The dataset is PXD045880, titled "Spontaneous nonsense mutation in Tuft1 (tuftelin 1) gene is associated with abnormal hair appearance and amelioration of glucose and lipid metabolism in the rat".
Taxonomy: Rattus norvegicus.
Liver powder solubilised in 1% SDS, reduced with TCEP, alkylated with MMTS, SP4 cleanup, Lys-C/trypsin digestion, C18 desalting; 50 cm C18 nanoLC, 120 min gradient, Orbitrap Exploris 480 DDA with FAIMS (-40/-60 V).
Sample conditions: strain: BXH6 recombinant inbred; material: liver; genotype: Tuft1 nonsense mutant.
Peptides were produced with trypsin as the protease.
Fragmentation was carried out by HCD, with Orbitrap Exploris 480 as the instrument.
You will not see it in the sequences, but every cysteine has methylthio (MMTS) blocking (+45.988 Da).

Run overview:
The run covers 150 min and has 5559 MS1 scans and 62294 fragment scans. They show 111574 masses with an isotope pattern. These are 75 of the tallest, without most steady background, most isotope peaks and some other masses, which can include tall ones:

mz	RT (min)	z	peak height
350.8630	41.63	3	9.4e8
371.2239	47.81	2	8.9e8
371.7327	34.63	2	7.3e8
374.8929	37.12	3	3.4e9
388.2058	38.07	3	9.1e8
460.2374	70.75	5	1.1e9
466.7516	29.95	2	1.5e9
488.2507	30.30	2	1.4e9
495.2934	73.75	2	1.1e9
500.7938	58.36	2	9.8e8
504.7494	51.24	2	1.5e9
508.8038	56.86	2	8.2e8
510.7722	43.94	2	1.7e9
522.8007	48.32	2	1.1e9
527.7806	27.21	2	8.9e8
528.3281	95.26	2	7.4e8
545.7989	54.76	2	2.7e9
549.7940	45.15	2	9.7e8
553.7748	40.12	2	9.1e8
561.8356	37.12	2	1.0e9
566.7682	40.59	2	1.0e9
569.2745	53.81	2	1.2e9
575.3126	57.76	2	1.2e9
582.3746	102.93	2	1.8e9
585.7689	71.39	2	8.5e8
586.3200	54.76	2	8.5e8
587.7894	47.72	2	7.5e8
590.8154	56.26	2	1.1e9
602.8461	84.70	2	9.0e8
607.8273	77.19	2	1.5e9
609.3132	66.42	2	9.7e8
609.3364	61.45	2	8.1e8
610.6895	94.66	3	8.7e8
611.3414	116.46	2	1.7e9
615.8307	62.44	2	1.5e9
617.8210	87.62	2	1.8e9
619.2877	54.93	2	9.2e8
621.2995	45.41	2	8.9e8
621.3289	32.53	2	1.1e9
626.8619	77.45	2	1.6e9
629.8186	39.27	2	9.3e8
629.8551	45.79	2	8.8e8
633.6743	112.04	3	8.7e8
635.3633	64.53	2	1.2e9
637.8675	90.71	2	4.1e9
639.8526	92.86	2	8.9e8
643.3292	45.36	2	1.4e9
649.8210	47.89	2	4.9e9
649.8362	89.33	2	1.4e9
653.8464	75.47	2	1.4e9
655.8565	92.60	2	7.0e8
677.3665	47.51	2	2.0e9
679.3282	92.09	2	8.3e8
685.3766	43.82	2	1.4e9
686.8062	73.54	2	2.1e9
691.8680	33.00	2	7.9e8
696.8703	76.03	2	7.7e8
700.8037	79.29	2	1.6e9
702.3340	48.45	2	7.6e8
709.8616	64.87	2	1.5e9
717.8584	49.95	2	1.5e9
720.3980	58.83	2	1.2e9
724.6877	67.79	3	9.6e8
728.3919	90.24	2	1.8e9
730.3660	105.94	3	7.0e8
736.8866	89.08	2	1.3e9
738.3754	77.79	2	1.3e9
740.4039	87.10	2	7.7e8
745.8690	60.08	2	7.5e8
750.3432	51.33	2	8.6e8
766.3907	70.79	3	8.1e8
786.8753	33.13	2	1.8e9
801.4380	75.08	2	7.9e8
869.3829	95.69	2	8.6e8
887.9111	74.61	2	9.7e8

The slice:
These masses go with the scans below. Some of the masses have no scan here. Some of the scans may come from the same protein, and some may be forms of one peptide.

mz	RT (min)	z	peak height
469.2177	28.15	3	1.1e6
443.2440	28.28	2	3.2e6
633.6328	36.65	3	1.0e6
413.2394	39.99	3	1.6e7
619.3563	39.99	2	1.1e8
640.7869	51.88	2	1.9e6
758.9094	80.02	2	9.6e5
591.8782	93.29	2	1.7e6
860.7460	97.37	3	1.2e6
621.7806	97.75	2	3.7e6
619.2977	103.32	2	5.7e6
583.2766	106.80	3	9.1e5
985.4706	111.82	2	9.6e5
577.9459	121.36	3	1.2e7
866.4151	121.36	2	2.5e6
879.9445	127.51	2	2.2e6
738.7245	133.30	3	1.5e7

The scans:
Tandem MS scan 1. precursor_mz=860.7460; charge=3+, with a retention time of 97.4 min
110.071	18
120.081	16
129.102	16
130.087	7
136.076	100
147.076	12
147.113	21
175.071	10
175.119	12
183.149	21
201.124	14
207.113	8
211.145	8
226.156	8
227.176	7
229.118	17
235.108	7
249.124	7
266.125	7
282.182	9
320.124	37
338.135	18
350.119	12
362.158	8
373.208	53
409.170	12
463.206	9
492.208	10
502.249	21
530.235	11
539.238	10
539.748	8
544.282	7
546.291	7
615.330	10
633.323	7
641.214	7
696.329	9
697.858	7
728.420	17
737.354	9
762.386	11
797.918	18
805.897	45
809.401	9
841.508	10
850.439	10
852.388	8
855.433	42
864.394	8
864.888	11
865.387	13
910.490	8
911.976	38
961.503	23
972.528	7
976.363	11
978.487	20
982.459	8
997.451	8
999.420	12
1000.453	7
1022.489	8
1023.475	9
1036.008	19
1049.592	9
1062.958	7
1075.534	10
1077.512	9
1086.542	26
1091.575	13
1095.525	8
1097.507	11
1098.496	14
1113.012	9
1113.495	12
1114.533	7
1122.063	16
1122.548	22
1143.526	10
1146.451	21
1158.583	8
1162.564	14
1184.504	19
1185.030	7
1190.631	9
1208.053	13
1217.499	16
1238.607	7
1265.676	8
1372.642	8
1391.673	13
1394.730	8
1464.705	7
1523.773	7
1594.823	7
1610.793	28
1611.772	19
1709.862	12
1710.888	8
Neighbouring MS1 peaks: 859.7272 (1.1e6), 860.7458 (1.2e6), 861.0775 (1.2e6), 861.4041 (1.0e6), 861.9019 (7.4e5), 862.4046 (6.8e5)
ID: SSYATCVLVSEEDTHAIIIEPEK (prob. 99%)
Source protein: Fructose-1,6-bisphosphatase 1 (Fbp1, P19112)
Peak assignments: H immonium 110.071 | y1-H2O 129.102 | y1-NH3 130.087 | Y immonium 136.076 | a2 147.076 | y1 147.113 | b2 175.071 | int. YA-CO 207.113 | int. II 227.176 | int. YA 235.108 | b3-H2O 320.124 | b3 338.135 | int. TCV 350.119 | int. CVL 362.158 | y3 373.208 | b4 409.170 | int. TCVL 463.206 | b5-H2O 492.208 | y4 502.249 | y5 615.330 | b6-H2O 641.214 | y12^2+ 697.858 | y6 728.420 | y13^2+ 762.386 | y14^2+ 805.897 | y7 841.508 | y15^2+ 855.433 | y16^2+ 911.976 | y17^2+ 961.503 | y18^2+ 1036.008 | y9 1049.592 | y19-H2O^2+ 1077.512 | y19^2+ 1086.542 | b20-H2O^2+ 1095.525 | y20^2+ 1122.063 | y22-NH3^2+ 1238.607 | y11 1265.676 | y12 1394.730 | y13 1523.773 | y14 1610.793 | y15 1709.862

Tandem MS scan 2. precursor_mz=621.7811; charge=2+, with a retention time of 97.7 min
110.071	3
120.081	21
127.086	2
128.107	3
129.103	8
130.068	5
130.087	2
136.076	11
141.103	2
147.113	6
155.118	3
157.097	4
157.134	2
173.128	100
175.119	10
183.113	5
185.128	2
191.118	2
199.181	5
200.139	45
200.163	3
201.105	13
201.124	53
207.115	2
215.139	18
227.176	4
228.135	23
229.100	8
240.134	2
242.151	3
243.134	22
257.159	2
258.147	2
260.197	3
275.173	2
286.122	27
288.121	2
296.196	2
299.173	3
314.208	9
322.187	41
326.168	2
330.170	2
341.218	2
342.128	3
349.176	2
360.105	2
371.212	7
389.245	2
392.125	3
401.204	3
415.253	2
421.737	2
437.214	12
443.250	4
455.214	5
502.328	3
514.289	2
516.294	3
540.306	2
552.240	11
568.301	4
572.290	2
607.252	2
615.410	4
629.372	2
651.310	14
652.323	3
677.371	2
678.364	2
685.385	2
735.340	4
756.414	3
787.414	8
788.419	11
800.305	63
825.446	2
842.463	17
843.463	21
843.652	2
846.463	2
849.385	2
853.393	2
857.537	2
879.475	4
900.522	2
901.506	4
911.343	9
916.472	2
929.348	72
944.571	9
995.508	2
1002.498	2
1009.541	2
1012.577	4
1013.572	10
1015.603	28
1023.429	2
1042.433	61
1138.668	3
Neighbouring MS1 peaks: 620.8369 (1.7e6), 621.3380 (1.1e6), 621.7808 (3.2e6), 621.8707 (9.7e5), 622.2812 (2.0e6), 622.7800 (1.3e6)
ID: SIIECVDDFR (prob. 99%)
Source protein: SEC23-interacting protein (Sec23ip, A6IA18)
Peak assignments: F immonium 120.081 | a2 173.128 | y1 175.119 | b2-H2O 183.113 | int. II-CO 199.181 | b2 201.124 | int. IE-CO 215.139 | int. II 227.176 | int. IE 243.134 | b3-H2O 296.196 | b3 314.208 | y2 322.187 | a4 415.253 | y3 437.214 | b4 443.250 | y4 552.240 | y5 651.310 | y6 800.305 | y7-H2O 911.343 | y7 929.348 | y8 1042.433
Further peaks fit a co-eluting peptide: NIASEIILEIK, 2+, precursor 621.87. Ions: y1 147.113 | b2 228.135 | y2 260.197 | b3 299.173 | y5 615.410 | y7 857.537 | y8 944.571 | y9 1015.603

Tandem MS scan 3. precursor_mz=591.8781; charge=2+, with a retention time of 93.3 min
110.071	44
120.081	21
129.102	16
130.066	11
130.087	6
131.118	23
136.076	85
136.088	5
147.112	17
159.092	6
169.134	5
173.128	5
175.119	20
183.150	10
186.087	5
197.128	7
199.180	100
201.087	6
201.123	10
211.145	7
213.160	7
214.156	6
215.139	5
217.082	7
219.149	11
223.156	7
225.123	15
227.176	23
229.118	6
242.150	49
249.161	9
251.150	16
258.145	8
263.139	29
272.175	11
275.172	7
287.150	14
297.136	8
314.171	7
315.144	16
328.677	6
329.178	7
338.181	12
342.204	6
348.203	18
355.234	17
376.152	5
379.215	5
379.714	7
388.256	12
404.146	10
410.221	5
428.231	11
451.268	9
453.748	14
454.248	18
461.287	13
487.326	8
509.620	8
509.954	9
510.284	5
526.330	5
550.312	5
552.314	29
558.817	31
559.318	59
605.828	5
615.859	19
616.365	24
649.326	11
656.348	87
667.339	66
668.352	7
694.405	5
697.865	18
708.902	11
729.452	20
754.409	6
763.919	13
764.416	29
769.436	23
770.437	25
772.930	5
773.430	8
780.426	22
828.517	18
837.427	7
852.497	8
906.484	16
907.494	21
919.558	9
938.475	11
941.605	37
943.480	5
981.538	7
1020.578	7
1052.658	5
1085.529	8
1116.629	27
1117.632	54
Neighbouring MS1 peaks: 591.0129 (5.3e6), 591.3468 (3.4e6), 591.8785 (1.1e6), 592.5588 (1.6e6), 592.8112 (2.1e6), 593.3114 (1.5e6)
ID: IQLVLEVLQK (prob. 99%)
Source protein: Centromere/kinetochore protein zw10 homolog (Zw10, Q4V8C2)
Peak assignments: y1-H2O 129.102 | y1-NH3 130.087 | y1 147.112 | a2 214.156 | b2-NH3 225.123 | b2 242.150 | y2-NH3 258.145 | y2 275.172 | b3 355.234 | y3 388.256 | y4 487.326 | y9-H2O^2+ 526.330 | y5 616.365 | y6 729.452 | y7 828.517 | y8 941.605

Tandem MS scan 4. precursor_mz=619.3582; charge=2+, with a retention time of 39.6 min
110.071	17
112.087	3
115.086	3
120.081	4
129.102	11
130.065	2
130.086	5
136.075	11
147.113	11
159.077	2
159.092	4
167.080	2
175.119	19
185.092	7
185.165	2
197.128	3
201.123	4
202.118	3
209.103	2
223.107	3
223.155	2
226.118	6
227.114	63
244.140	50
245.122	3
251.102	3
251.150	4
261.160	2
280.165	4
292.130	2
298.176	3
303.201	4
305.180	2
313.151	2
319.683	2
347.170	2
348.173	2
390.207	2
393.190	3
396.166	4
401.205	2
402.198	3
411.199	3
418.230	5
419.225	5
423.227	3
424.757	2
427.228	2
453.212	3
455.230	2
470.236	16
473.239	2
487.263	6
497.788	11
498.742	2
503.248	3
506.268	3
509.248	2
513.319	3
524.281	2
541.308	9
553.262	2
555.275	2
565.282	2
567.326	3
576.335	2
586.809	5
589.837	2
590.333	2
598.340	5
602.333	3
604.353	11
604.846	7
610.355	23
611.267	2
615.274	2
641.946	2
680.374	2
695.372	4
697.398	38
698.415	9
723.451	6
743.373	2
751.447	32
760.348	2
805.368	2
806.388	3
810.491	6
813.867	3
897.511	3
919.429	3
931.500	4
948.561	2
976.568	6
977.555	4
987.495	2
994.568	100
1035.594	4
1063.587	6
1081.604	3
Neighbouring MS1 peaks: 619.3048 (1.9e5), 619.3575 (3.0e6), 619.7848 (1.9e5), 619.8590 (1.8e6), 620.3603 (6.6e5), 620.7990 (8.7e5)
ID: SRPSLPLPQSR (prob. 99%)
Source protein: Fructose-1,6-bisphosphatase 1 (Fbp1, P19112)
Peak assignments: R-NH3 immonium 112.087 | int. PS-H2O 167.080 | y1 175.119 | int. PS 185.092 | int. SL 201.123 | int. PQ 226.118 | b2-NH3 227.114 | b2 244.140 | y2-NH3 245.122 | int. PSL-H2O 280.165 | int. PSL 298.176 | int. PQS 313.151 | b6^2+ 319.683 | y3 390.207 | b4-NH3 411.199 | b8^2+ 424.757 | y4-NH3 470.236 | y4 487.263 | y9^2+ 497.788 | b5-NH3 524.281 | b5 541.308 | y10-NH3^2+ 567.326 | prec-H2O^2+ 610.355 | y6-NH3 680.374 | y6 697.398 | a7 723.451 | b7 751.447 | y7 810.491 | y8 897.511 | a9 948.561 | b9 976.568 | y9-NH3 977.555 | y9 994.568 | a10 1035.594 | b10 1063.587

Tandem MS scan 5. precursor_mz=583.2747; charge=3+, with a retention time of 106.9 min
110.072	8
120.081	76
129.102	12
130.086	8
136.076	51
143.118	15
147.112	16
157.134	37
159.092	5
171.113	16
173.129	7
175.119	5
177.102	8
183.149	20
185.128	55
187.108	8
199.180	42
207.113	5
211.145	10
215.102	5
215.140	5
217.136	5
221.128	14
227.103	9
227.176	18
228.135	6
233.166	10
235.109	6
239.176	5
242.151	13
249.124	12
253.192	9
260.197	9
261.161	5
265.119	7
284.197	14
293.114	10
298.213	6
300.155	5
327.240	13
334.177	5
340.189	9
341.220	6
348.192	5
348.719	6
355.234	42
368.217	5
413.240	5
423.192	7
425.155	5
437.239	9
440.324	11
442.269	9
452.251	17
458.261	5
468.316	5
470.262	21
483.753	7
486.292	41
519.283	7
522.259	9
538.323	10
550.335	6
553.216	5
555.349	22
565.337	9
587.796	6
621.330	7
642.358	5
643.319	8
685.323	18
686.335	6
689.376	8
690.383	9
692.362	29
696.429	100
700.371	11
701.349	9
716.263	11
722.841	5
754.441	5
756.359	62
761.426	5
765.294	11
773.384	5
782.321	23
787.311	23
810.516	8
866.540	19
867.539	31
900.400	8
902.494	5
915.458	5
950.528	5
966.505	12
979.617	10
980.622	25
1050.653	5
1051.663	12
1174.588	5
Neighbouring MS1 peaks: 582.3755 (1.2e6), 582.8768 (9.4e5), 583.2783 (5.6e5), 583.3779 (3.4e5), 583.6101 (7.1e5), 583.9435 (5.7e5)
ID: LLYECNPIAYVM(+15.99)EK (prob. 99%)
Source protein: Fructose-1,6-bisphosphatase 1 (Fbp1, P19112)
Peak assignments: y1-H2O 129.102 | y1-NH3 130.086 | Y immonium 136.076 | y1 147.112 | a2 199.180 | b2 227.176 | int. AYV 334.177 | int. IAY 348.192 | y3 423.192 | y4-CH4SO 458.261 | y8^2+ 483.753 | b4 519.283 | y4 522.259 | y5 685.323 | y6-CH4SO 692.362 | y6 756.359 | b6-NH3 765.294 | b6 782.321 | y8-CH4SO 902.494 | y8 966.505
Further peaks fit a co-eluting peptide: IALGIPLPEIK, 2+, precursor 582.38. Ions: b2 185.128 | y2 260.197 | b3 298.213 | b4 355.234 | b5 468.316 | y4 486.292 | y6 696.429 | y8 866.540 | y9 979.617 | y10 1050.653

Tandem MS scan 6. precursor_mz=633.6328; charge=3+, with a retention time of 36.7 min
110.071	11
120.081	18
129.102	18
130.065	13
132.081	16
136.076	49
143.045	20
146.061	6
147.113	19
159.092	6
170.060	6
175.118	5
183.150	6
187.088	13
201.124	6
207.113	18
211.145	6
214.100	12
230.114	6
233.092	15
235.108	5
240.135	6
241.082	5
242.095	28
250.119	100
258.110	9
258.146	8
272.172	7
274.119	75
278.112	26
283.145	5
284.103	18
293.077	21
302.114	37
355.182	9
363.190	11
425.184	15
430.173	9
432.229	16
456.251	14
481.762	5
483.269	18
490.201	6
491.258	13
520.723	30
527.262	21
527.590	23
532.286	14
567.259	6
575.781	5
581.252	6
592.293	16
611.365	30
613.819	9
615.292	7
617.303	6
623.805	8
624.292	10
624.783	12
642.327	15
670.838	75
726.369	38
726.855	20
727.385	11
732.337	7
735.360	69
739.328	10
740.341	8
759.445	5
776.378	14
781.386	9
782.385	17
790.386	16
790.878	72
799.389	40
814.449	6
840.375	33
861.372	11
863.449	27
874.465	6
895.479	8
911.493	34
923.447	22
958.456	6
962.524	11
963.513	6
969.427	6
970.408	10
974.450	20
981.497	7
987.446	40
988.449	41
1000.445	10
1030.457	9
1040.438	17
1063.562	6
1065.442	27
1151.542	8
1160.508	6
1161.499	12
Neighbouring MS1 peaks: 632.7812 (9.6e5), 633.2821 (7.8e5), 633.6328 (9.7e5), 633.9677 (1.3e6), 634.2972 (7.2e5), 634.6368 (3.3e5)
ID: DWQEGGYTVHDKPNPR (prob. 99%)
Source protein: Long-chain-fatty-acid--CoA ligase 4 (Acsl4, O35547)
Peak assignments: H immonium 110.071 | Y immonium 136.076 | W immonium 159.092 | y1 175.118 | int. TV 201.124 | int. QE-CO 230.114 | int. QE 258.110 | y2 272.172 | a2 274.119 | b2-H2O 284.103 | b2 302.114 | y6-NH3^2+ 355.182 | b3 430.173 | y7^2+ 432.229 | y8^2+ 481.762 | y4 483.269 | y9^2+ 532.286 | y5 611.365 | y10^2+ 613.819 | y11^2+ 642.327 | y12^2+ 670.838 | y13-NH3^2+ 726.855 | y13^2+ 735.360 | y14-H2O^2+ 790.386 | y14-NH3^2+ 790.878 | y14^2+ 799.389 | y7 863.449 | y8 962.524 | y9 1063.562
Further peaks fit a co-eluting peptide: NYFTM(+15.99)TQSEK, 2+, precursor 632.78. Ions: y1 147.113 | b2 278.112 | y3 363.190 | b3 425.184 | y5 592.293 | y6 739.328 | y7 840.375 | y8 987.446

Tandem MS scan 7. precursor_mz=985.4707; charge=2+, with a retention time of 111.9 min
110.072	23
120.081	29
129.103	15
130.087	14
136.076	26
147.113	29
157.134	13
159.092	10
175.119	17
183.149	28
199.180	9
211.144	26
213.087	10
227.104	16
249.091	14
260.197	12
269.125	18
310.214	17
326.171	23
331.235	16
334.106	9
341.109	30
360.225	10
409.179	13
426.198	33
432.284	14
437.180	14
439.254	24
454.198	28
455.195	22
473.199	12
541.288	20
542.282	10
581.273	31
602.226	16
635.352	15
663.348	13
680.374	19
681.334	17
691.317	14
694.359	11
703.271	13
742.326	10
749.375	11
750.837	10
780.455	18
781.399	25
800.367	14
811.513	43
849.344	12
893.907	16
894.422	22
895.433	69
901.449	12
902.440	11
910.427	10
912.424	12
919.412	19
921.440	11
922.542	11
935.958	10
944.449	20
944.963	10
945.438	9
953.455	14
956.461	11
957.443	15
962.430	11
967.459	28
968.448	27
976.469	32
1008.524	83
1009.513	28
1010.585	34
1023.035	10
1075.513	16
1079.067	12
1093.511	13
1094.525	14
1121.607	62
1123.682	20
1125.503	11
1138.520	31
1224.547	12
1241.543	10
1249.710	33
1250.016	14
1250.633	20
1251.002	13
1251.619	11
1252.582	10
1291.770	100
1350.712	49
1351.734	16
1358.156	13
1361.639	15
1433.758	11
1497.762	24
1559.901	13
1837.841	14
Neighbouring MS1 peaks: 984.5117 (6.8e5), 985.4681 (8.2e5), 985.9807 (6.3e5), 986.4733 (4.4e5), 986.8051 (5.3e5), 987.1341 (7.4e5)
ID: AGGTGEM(+15.99)TQLLNSLCTAIK (prob. 99%)
Source protein: Fructose-1,6-bisphosphatase 1 (Fbp1, P19112)
Peak assignments: y1-H2O 129.103 | y1-NH3 130.087 | y1 147.113 | y2 260.197 | b4-H2O 269.125 | y3 331.235 | int. GEM(+15.99) 334.106 | y4 432.284 | b6-H2O 455.195 | b6 473.199 | y5 581.273 | b7-H2O 602.226 | y6 694.359 | b8-H2O 703.271 | y13^2+ 749.375 | y7 781.399 | b9 849.344 | y8 895.433 | y17-H2O^2+ 912.424 | y17^2+ 921.440 | b10 962.430 | prec-H2O^2+ 976.469 | y9 1008.524 | b11 1075.513 | y10 1121.607 | y12 1350.712 | y13-CH4SO 1433.758 | y13 1497.762

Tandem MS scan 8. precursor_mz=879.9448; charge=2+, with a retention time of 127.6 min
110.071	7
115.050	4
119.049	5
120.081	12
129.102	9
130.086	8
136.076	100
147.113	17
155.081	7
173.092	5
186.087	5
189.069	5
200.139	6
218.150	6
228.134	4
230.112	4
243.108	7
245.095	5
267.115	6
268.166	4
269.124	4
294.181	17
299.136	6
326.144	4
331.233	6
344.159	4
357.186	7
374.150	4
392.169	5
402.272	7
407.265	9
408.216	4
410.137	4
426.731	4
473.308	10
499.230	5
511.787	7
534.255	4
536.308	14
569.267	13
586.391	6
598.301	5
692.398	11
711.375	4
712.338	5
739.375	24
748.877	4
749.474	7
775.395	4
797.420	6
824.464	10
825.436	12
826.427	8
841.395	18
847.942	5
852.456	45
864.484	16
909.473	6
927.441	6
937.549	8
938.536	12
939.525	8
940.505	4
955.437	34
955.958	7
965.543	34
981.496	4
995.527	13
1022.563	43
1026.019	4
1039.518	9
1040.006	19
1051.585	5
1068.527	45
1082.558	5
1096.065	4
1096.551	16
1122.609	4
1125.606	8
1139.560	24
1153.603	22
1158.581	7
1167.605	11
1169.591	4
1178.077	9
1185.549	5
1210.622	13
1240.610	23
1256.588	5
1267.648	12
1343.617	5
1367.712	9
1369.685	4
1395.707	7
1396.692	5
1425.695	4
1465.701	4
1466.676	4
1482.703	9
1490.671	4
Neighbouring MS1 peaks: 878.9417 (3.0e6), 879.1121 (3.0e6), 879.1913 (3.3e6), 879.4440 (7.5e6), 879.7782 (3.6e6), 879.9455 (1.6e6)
ID: M(+15.99)PFSLVGDVFELNFK (prob. 90%)
Source protein: Dolichyl-diphosphooligosaccharide--protein glycosyltransferase subunit 2 (Rpn2, P25235)
Peak assignments: F immonium 120.081 | y1-H2O 129.102 | y1-NH3 130.086 | y1 147.113 | b2 245.095 | y2 294.181 | b3-H2O 374.150 | y6 797.420 | prec-CH4SO^2+ 847.942 | y9 1068.527 | y10 1167.605 | y12 1367.712 | b13 1465.701

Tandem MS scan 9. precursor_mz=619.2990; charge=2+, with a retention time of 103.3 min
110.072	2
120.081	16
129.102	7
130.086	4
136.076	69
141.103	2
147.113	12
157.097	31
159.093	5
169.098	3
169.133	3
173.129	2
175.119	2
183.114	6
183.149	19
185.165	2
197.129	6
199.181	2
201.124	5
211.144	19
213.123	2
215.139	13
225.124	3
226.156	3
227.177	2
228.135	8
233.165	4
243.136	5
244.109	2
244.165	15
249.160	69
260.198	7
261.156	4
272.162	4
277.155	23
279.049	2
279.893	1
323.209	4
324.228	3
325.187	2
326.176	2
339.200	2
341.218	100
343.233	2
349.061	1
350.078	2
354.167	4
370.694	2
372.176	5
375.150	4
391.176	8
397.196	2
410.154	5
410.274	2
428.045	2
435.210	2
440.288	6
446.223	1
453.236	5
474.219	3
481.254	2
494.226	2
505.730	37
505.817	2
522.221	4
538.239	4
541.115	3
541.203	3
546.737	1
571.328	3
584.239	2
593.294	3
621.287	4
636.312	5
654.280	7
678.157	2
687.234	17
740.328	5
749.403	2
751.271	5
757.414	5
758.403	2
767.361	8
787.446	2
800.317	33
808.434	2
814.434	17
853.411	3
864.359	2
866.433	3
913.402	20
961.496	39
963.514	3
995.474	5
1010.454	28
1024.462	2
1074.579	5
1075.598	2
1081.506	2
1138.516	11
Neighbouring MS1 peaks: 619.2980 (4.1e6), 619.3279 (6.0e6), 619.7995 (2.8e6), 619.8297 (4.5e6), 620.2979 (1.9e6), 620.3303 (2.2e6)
ID: VGAPLICCEIK (prob. 99%)
Source protein: Long-chain-fatty-acid--CoA ligase 4 (Acsl4, O35547)
Peak assignments: a2 129.102 | y1-NH3 130.086 | y1 147.113 | b2 157.097 | b3 228.135 | y2 260.198 | int. PLI 324.228 | b4 325.187 | int. GAPL 339.200 | int. CCE 428.045 | y8^2+ 505.730 | y4 538.239 | y5 687.234 | y6 800.317 | y7 913.402 | y8 1010.454 | y10 1138.516

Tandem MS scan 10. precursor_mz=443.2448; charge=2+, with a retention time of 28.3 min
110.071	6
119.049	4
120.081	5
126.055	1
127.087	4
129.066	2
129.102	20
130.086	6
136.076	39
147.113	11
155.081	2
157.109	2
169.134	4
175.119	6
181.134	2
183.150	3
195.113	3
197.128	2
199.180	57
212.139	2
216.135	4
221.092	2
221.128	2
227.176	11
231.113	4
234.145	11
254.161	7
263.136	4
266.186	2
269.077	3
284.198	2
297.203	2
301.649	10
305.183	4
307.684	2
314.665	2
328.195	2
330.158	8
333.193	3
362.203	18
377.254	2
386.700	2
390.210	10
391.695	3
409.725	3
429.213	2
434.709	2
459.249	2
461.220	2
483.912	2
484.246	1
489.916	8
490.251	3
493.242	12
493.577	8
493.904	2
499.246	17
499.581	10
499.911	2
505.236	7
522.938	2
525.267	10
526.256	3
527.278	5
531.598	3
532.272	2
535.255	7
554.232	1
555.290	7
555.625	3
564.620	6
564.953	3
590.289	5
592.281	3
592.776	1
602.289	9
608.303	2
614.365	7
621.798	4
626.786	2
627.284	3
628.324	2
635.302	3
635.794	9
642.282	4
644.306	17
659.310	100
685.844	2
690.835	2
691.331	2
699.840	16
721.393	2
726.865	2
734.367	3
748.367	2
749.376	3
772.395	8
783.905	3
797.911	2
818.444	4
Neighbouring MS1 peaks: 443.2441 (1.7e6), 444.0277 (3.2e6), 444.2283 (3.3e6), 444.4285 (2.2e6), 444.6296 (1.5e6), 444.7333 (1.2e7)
ID: LIGPDSQR (prob. 99%)
Source protein: Small ribosomal subunit protein mS39 (Ptcd3, A0A8I6ANU2)
Peak assignments: y1-H2O 157.109 | y1 175.119 | a2 199.180 | b2 227.176 | b3-H2O 266.186 | b3 284.198 | y5^2+ 301.649 | y6^2+ 330.158 | y7^2+ 386.700 | y3 390.210 | y4 505.236 | y5 602.289 | y6-NH3 642.282 | y6 659.310 | y7 772.395

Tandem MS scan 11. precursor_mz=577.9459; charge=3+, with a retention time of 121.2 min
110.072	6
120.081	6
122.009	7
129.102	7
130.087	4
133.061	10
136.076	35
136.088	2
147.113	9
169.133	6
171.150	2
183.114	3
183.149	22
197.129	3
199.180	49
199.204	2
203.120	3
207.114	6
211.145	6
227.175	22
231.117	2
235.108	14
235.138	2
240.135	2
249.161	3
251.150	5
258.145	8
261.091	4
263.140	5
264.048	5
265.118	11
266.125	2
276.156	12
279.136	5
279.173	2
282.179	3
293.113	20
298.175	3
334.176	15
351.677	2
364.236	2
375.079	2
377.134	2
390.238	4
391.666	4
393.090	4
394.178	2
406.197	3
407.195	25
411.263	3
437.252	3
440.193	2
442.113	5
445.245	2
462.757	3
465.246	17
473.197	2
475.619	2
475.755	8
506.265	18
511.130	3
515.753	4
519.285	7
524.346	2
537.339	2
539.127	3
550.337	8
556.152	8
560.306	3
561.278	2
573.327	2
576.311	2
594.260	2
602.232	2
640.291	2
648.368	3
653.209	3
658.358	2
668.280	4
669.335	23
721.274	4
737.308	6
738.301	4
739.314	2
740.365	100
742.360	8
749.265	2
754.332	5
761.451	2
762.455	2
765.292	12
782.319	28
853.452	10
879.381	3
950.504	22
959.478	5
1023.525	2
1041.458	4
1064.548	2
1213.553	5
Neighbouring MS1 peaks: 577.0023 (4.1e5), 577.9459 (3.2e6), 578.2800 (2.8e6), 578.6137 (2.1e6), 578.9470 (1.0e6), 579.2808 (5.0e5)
Relative to scan 5, this peptide measures about 15.99 Da lighter. Recurring here: that scan's b2, b4, b6 and y1. Shifted by that mass: that scan's y3 to 407.195, y4 to 506.265, y5 to 669.335, y6 to 740.365, y8 to 950.504.
ID: LLYECNPIAYVMEK (prob. 99%)
Source protein: Fructose-1,6-bisphosphatase 1 (Fbp1, P19112)
Peak assignments: y1-H2O 129.102 | y1-NH3 130.087 | Y immonium 136.076 | y1 147.113 | int. PI-CO 183.149 | a2 199.180 | int. VM-CO 203.120 | int. AY-CO 207.114 | int. PI 211.145 | b2 227.175 | int. VM 231.117 | int. AY 235.108 | y2-H2O 258.145 | int. ME 261.091 | int. YV 263.140 | int. CN 264.048 | int. YE-CO 265.118 | y2 276.156 | int. PIA 282.179 | int. YE 293.113 | int. AYV 334.176 | int. ECN-H2O 375.079 | b3 390.238 | int. ECN 393.090 | int. YVM 394.178 | int. LYE 406.197 | y3 407.195 | int. YEC 442.113 | int. PIAY 445.245 | y8^2+ 475.755 | y4 506.265 | b4 519.285 | int. YECN 556.152 | b5 668.280 | y5 669.335 | y6 740.365 | a6 754.332 | b6-NH3 765.292 | b6 782.319 | y7 853.452 | b7 879.381 | y8 950.504 | y9 1064.548 | y10 1213.553

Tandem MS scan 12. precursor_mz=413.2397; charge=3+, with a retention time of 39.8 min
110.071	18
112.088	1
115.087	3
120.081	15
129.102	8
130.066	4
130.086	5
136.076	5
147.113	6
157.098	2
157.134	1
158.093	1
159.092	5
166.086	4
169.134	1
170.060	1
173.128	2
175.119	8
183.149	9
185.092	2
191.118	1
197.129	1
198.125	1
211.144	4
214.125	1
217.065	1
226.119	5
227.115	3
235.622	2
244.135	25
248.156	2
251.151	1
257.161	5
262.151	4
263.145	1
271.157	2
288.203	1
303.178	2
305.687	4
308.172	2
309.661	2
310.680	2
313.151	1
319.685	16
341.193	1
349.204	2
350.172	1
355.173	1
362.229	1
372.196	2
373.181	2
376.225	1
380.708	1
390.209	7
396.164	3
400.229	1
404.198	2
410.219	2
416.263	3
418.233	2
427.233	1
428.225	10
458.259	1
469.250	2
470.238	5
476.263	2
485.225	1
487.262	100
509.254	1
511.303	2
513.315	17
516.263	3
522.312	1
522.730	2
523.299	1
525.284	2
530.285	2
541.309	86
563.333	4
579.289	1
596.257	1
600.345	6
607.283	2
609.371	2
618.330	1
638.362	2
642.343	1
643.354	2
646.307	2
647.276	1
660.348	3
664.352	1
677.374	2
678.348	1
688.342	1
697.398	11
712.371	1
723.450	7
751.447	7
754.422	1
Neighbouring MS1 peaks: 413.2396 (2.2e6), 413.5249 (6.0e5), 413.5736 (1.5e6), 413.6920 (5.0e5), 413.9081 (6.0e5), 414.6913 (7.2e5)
Same neutral mass as scan 4, in a different charge state and at about the same time. The peaks in common include scan 4's b5, b6^2+, b7, y1, y3, y4 and y6.
ID: SRPSLPLPQSR (prob. 99%)
Source protein: Fructose-1,6-bisphosphatase 1 (Fbp1, P19112)
Peak assignments: R-NH3 immonium 112.088 | int. PS-CO 157.098 | y1-NH3 158.093 | y1 175.119 | int. LP-CO 183.149 | int. PS 185.092 | int. PQ-CO 198.125 | int. LP 211.144 | int. PQ 226.119 | b2-NH3 227.115 | y4-NH3^2+ 235.622 | y4^2+ 244.135 | y2 262.151 | b5^2+ 271.157 | b6-H2O^2+ 310.680 | int. PQS 313.151 | b6^2+ 319.685 | b3 341.193 | y6^2+ 349.204 | y3-H2O 372.196 | y3-NH3 373.181 | b7^2+ 376.225 | y3 390.209 | a4 400.229 | b4-H2O 410.219 | b4 428.225 | y4-H2O 469.250 | y4-NH3 470.238 | y4 487.262 | a5 513.315 | b5-H2O 523.299 | b5 541.309 | y5 600.345 | b6 638.362 | y6 697.398 | a7 723.450 | b7 751.447

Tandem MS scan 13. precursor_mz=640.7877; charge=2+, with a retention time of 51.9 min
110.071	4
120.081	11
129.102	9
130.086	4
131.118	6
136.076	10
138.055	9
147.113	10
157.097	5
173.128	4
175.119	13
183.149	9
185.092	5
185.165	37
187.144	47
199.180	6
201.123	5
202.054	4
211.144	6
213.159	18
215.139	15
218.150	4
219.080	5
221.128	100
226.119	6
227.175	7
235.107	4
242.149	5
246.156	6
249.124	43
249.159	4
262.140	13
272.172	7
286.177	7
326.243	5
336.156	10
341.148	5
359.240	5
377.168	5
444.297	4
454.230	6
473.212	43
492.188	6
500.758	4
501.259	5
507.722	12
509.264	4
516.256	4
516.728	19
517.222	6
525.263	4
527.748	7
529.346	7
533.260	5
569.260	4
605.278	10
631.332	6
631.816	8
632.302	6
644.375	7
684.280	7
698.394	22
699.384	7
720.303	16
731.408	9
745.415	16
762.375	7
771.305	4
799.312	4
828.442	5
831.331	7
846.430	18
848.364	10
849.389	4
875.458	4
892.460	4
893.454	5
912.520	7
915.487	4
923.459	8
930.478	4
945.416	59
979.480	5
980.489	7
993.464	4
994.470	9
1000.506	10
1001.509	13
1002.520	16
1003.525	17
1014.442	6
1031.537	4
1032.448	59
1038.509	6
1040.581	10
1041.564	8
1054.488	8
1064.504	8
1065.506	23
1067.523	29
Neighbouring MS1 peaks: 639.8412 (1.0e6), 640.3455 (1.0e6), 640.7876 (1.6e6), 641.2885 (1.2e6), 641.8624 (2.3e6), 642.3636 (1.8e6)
ID: TFSPQDLDDDK (prob. 99%)
Source protein: Small ribosomal subunit protein mS39 (Ptcd3, A0A8I6ANU2)
Peak assignments: F immonium 120.081 | y1-H2O 129.102 | y1-NH3 130.086 | y1 147.113 | a2 221.128 | b2 249.124 | y2 262.140 | b3 336.156 | int. PQD 341.148 | y3 377.168 | int. PQDL 454.230 | y8^2+ 473.212 | y4 492.188 | y9-H2O^2+ 507.722 | y9^2+ 516.728 | int. PQDLD 569.260 | y5 605.278 | int. PQDLDD 684.280 | y6 720.303 | y7-NH3 831.331 | y7 848.364 | y8 945.416 | y9-H2O 1014.442 | y9 1032.448

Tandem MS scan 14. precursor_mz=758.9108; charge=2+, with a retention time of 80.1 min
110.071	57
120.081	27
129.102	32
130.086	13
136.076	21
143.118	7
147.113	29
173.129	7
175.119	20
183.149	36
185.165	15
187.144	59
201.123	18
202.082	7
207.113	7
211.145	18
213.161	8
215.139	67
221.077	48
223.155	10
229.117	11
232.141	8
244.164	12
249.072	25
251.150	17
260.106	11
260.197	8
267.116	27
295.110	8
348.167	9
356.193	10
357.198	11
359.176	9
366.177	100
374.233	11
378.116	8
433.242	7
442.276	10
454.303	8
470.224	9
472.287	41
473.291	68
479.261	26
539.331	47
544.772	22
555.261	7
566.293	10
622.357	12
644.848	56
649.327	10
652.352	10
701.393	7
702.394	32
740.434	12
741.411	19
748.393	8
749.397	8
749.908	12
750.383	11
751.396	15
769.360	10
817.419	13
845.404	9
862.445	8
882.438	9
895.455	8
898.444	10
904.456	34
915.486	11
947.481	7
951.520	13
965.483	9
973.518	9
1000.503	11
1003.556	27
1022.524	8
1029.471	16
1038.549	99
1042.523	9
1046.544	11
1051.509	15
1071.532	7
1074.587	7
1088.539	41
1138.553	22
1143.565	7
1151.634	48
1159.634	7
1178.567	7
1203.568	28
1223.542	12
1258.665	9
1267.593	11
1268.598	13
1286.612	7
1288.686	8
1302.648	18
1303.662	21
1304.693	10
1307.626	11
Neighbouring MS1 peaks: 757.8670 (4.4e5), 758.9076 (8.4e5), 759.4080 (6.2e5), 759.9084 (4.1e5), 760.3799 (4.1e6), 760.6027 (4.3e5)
ID: DLHISTVEFTNLK (prob. 99%)
Source protein: Centromere/kinetochore protein zw10 homolog (Zw10, Q4V8C2)
Peak assignments: H immonium 110.071 | F immonium 120.081 | y1-H2O 129.102 | y1-NH3 130.086 | y1 147.113 | a2 201.123 | b2 229.117 | y2 260.197 | b3-H2O 348.167 | b3 366.177 | b4 479.261 | b5 566.293 | y5 622.357 | y11^2+ 644.848 | b6-H2O 649.327 | y12^2+ 701.393 | b7-H2O 748.393 | prec-H2O^2+ 749.908 | prec-NH3^2+ 750.383 | y6 751.396 | b8 895.455 | y8 951.520 | y9 1038.549 | b9 1042.523 | b10 1143.565 | y10 1151.634 | y11 1288.686

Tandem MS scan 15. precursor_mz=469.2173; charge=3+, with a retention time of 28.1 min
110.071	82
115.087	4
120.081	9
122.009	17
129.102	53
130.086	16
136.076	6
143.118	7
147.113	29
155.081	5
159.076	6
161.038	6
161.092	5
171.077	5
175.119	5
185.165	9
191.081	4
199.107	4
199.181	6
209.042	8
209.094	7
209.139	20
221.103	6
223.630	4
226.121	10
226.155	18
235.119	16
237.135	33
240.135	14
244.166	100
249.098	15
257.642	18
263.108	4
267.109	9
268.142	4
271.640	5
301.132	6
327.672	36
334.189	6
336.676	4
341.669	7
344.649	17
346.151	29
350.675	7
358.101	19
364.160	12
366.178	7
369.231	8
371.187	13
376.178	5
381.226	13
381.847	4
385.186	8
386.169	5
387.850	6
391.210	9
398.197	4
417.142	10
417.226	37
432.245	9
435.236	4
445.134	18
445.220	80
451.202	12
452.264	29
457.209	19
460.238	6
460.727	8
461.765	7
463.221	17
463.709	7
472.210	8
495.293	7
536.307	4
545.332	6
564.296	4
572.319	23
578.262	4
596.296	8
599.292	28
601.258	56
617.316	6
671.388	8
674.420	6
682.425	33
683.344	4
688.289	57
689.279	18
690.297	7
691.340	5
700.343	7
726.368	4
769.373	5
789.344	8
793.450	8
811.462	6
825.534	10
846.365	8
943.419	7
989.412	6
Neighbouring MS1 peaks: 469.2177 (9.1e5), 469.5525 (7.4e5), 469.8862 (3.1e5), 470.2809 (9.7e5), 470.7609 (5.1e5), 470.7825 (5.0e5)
ID: EPHVPGTSCAHPK (prob. 99%)
Source protein: RCG31730, isoform CRA_b (rCG_31730, A6JNL8)
Peak assignments: H immonium 110.071 | y1-H2O 129.102 | y1-NH3 130.086 | y1 147.113 | int. PG 155.081 | int. GT 159.076 | a2 199.107 | b2-H2O 209.094 | int. HV-CO 209.139 | y2-H2O 226.155 | int. PH 235.119 | int. HV 237.135 | y2 244.166 | b5-H2O^2+ 271.640 | y5^2+ 301.132 | int. PHV 334.189 | y6^2+ 344.649 | b3-H2O 346.151 | b7-H2O^2+ 350.675 | int. CAH 358.101 | b3 364.160 | y3 381.226 | y7-H2O^2+ 386.169 | int. HVPG 391.210 | y4-NH3 435.236 | int. SCAH 445.134 | b4-H2O 445.220 | y4 452.264 | b4 463.221 | y9^2+ 472.210 | b6-H2O 599.292 | y5 601.258 | b6 617.316 | y6 688.289 | b7-H2O 700.343 | y7 789.344 | y8 846.365 | y9 943.419

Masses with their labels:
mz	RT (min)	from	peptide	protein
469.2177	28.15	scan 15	EPHVPGTSCAHPK	RCG31730, isoform CRA_b (A6JNL8)
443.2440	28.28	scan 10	LIGPDSQR	Ptcd3
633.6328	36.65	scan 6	DWQEGGYTVHDKPNPR	Acsl4
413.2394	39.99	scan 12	SRPSLPLPQSR	Fbp1
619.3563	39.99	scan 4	SRPSLPLPQSR	Fbp1
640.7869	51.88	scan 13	TFSPQDLDDDK	Ptcd3
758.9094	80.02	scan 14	DLHISTVEFTNLK	Zw10
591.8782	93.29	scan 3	IQLVLEVLQK	Zw10
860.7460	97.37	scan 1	SSYATCVLVSEEDTHAIIIEPEK	Fbp1
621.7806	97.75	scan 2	SIIECVDDFR	Sec23ip
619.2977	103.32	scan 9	VGAPLICCEIK	Acsl4
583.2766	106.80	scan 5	LLYECNPIAYVM(+15.99)EK	Fbp1
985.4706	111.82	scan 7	AGGTGEM(+15.99)TQLLNSLCTAIK	Fbp1
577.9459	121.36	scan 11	LLYECNPIAYVMEK	Fbp1
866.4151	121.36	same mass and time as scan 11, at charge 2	LLYECNPIAYVMEK	Fbp1
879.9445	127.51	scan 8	M(+15.99)PFSLVGDVFELNFK	Rpn2
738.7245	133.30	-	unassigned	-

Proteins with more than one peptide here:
- Scans 1, 4, 5, 7, 11 and 12: 4 peptides of Fructose-1,6-bisphosphatase 1 (Fbp1, P19112). These scans cover residues 25-43, 88-110, 278-291 and 339-349 of its 363 residues.
- Scans 3 and 14: 2 peptides of Centromere/kinetochore protein zw10 homolog (Zw10, Q4V8C2). These scans cover residues 84-96 and 295-304 of its 777 residues.
- Scans 6 and 9: 2 peptides of Long-chain-fatty-acid--CoA ligase 4 (Acsl4, O35547). These scans cover residues 488-498 and 501-516 of its 711 residues.
- Scans 10 and 13: 2 peptides of Small ribosomal subunit protein mS39 (Ptcd3, A0A8I6ANU2). These scans cover residues 427-437 and 470-477 of its 747 residues.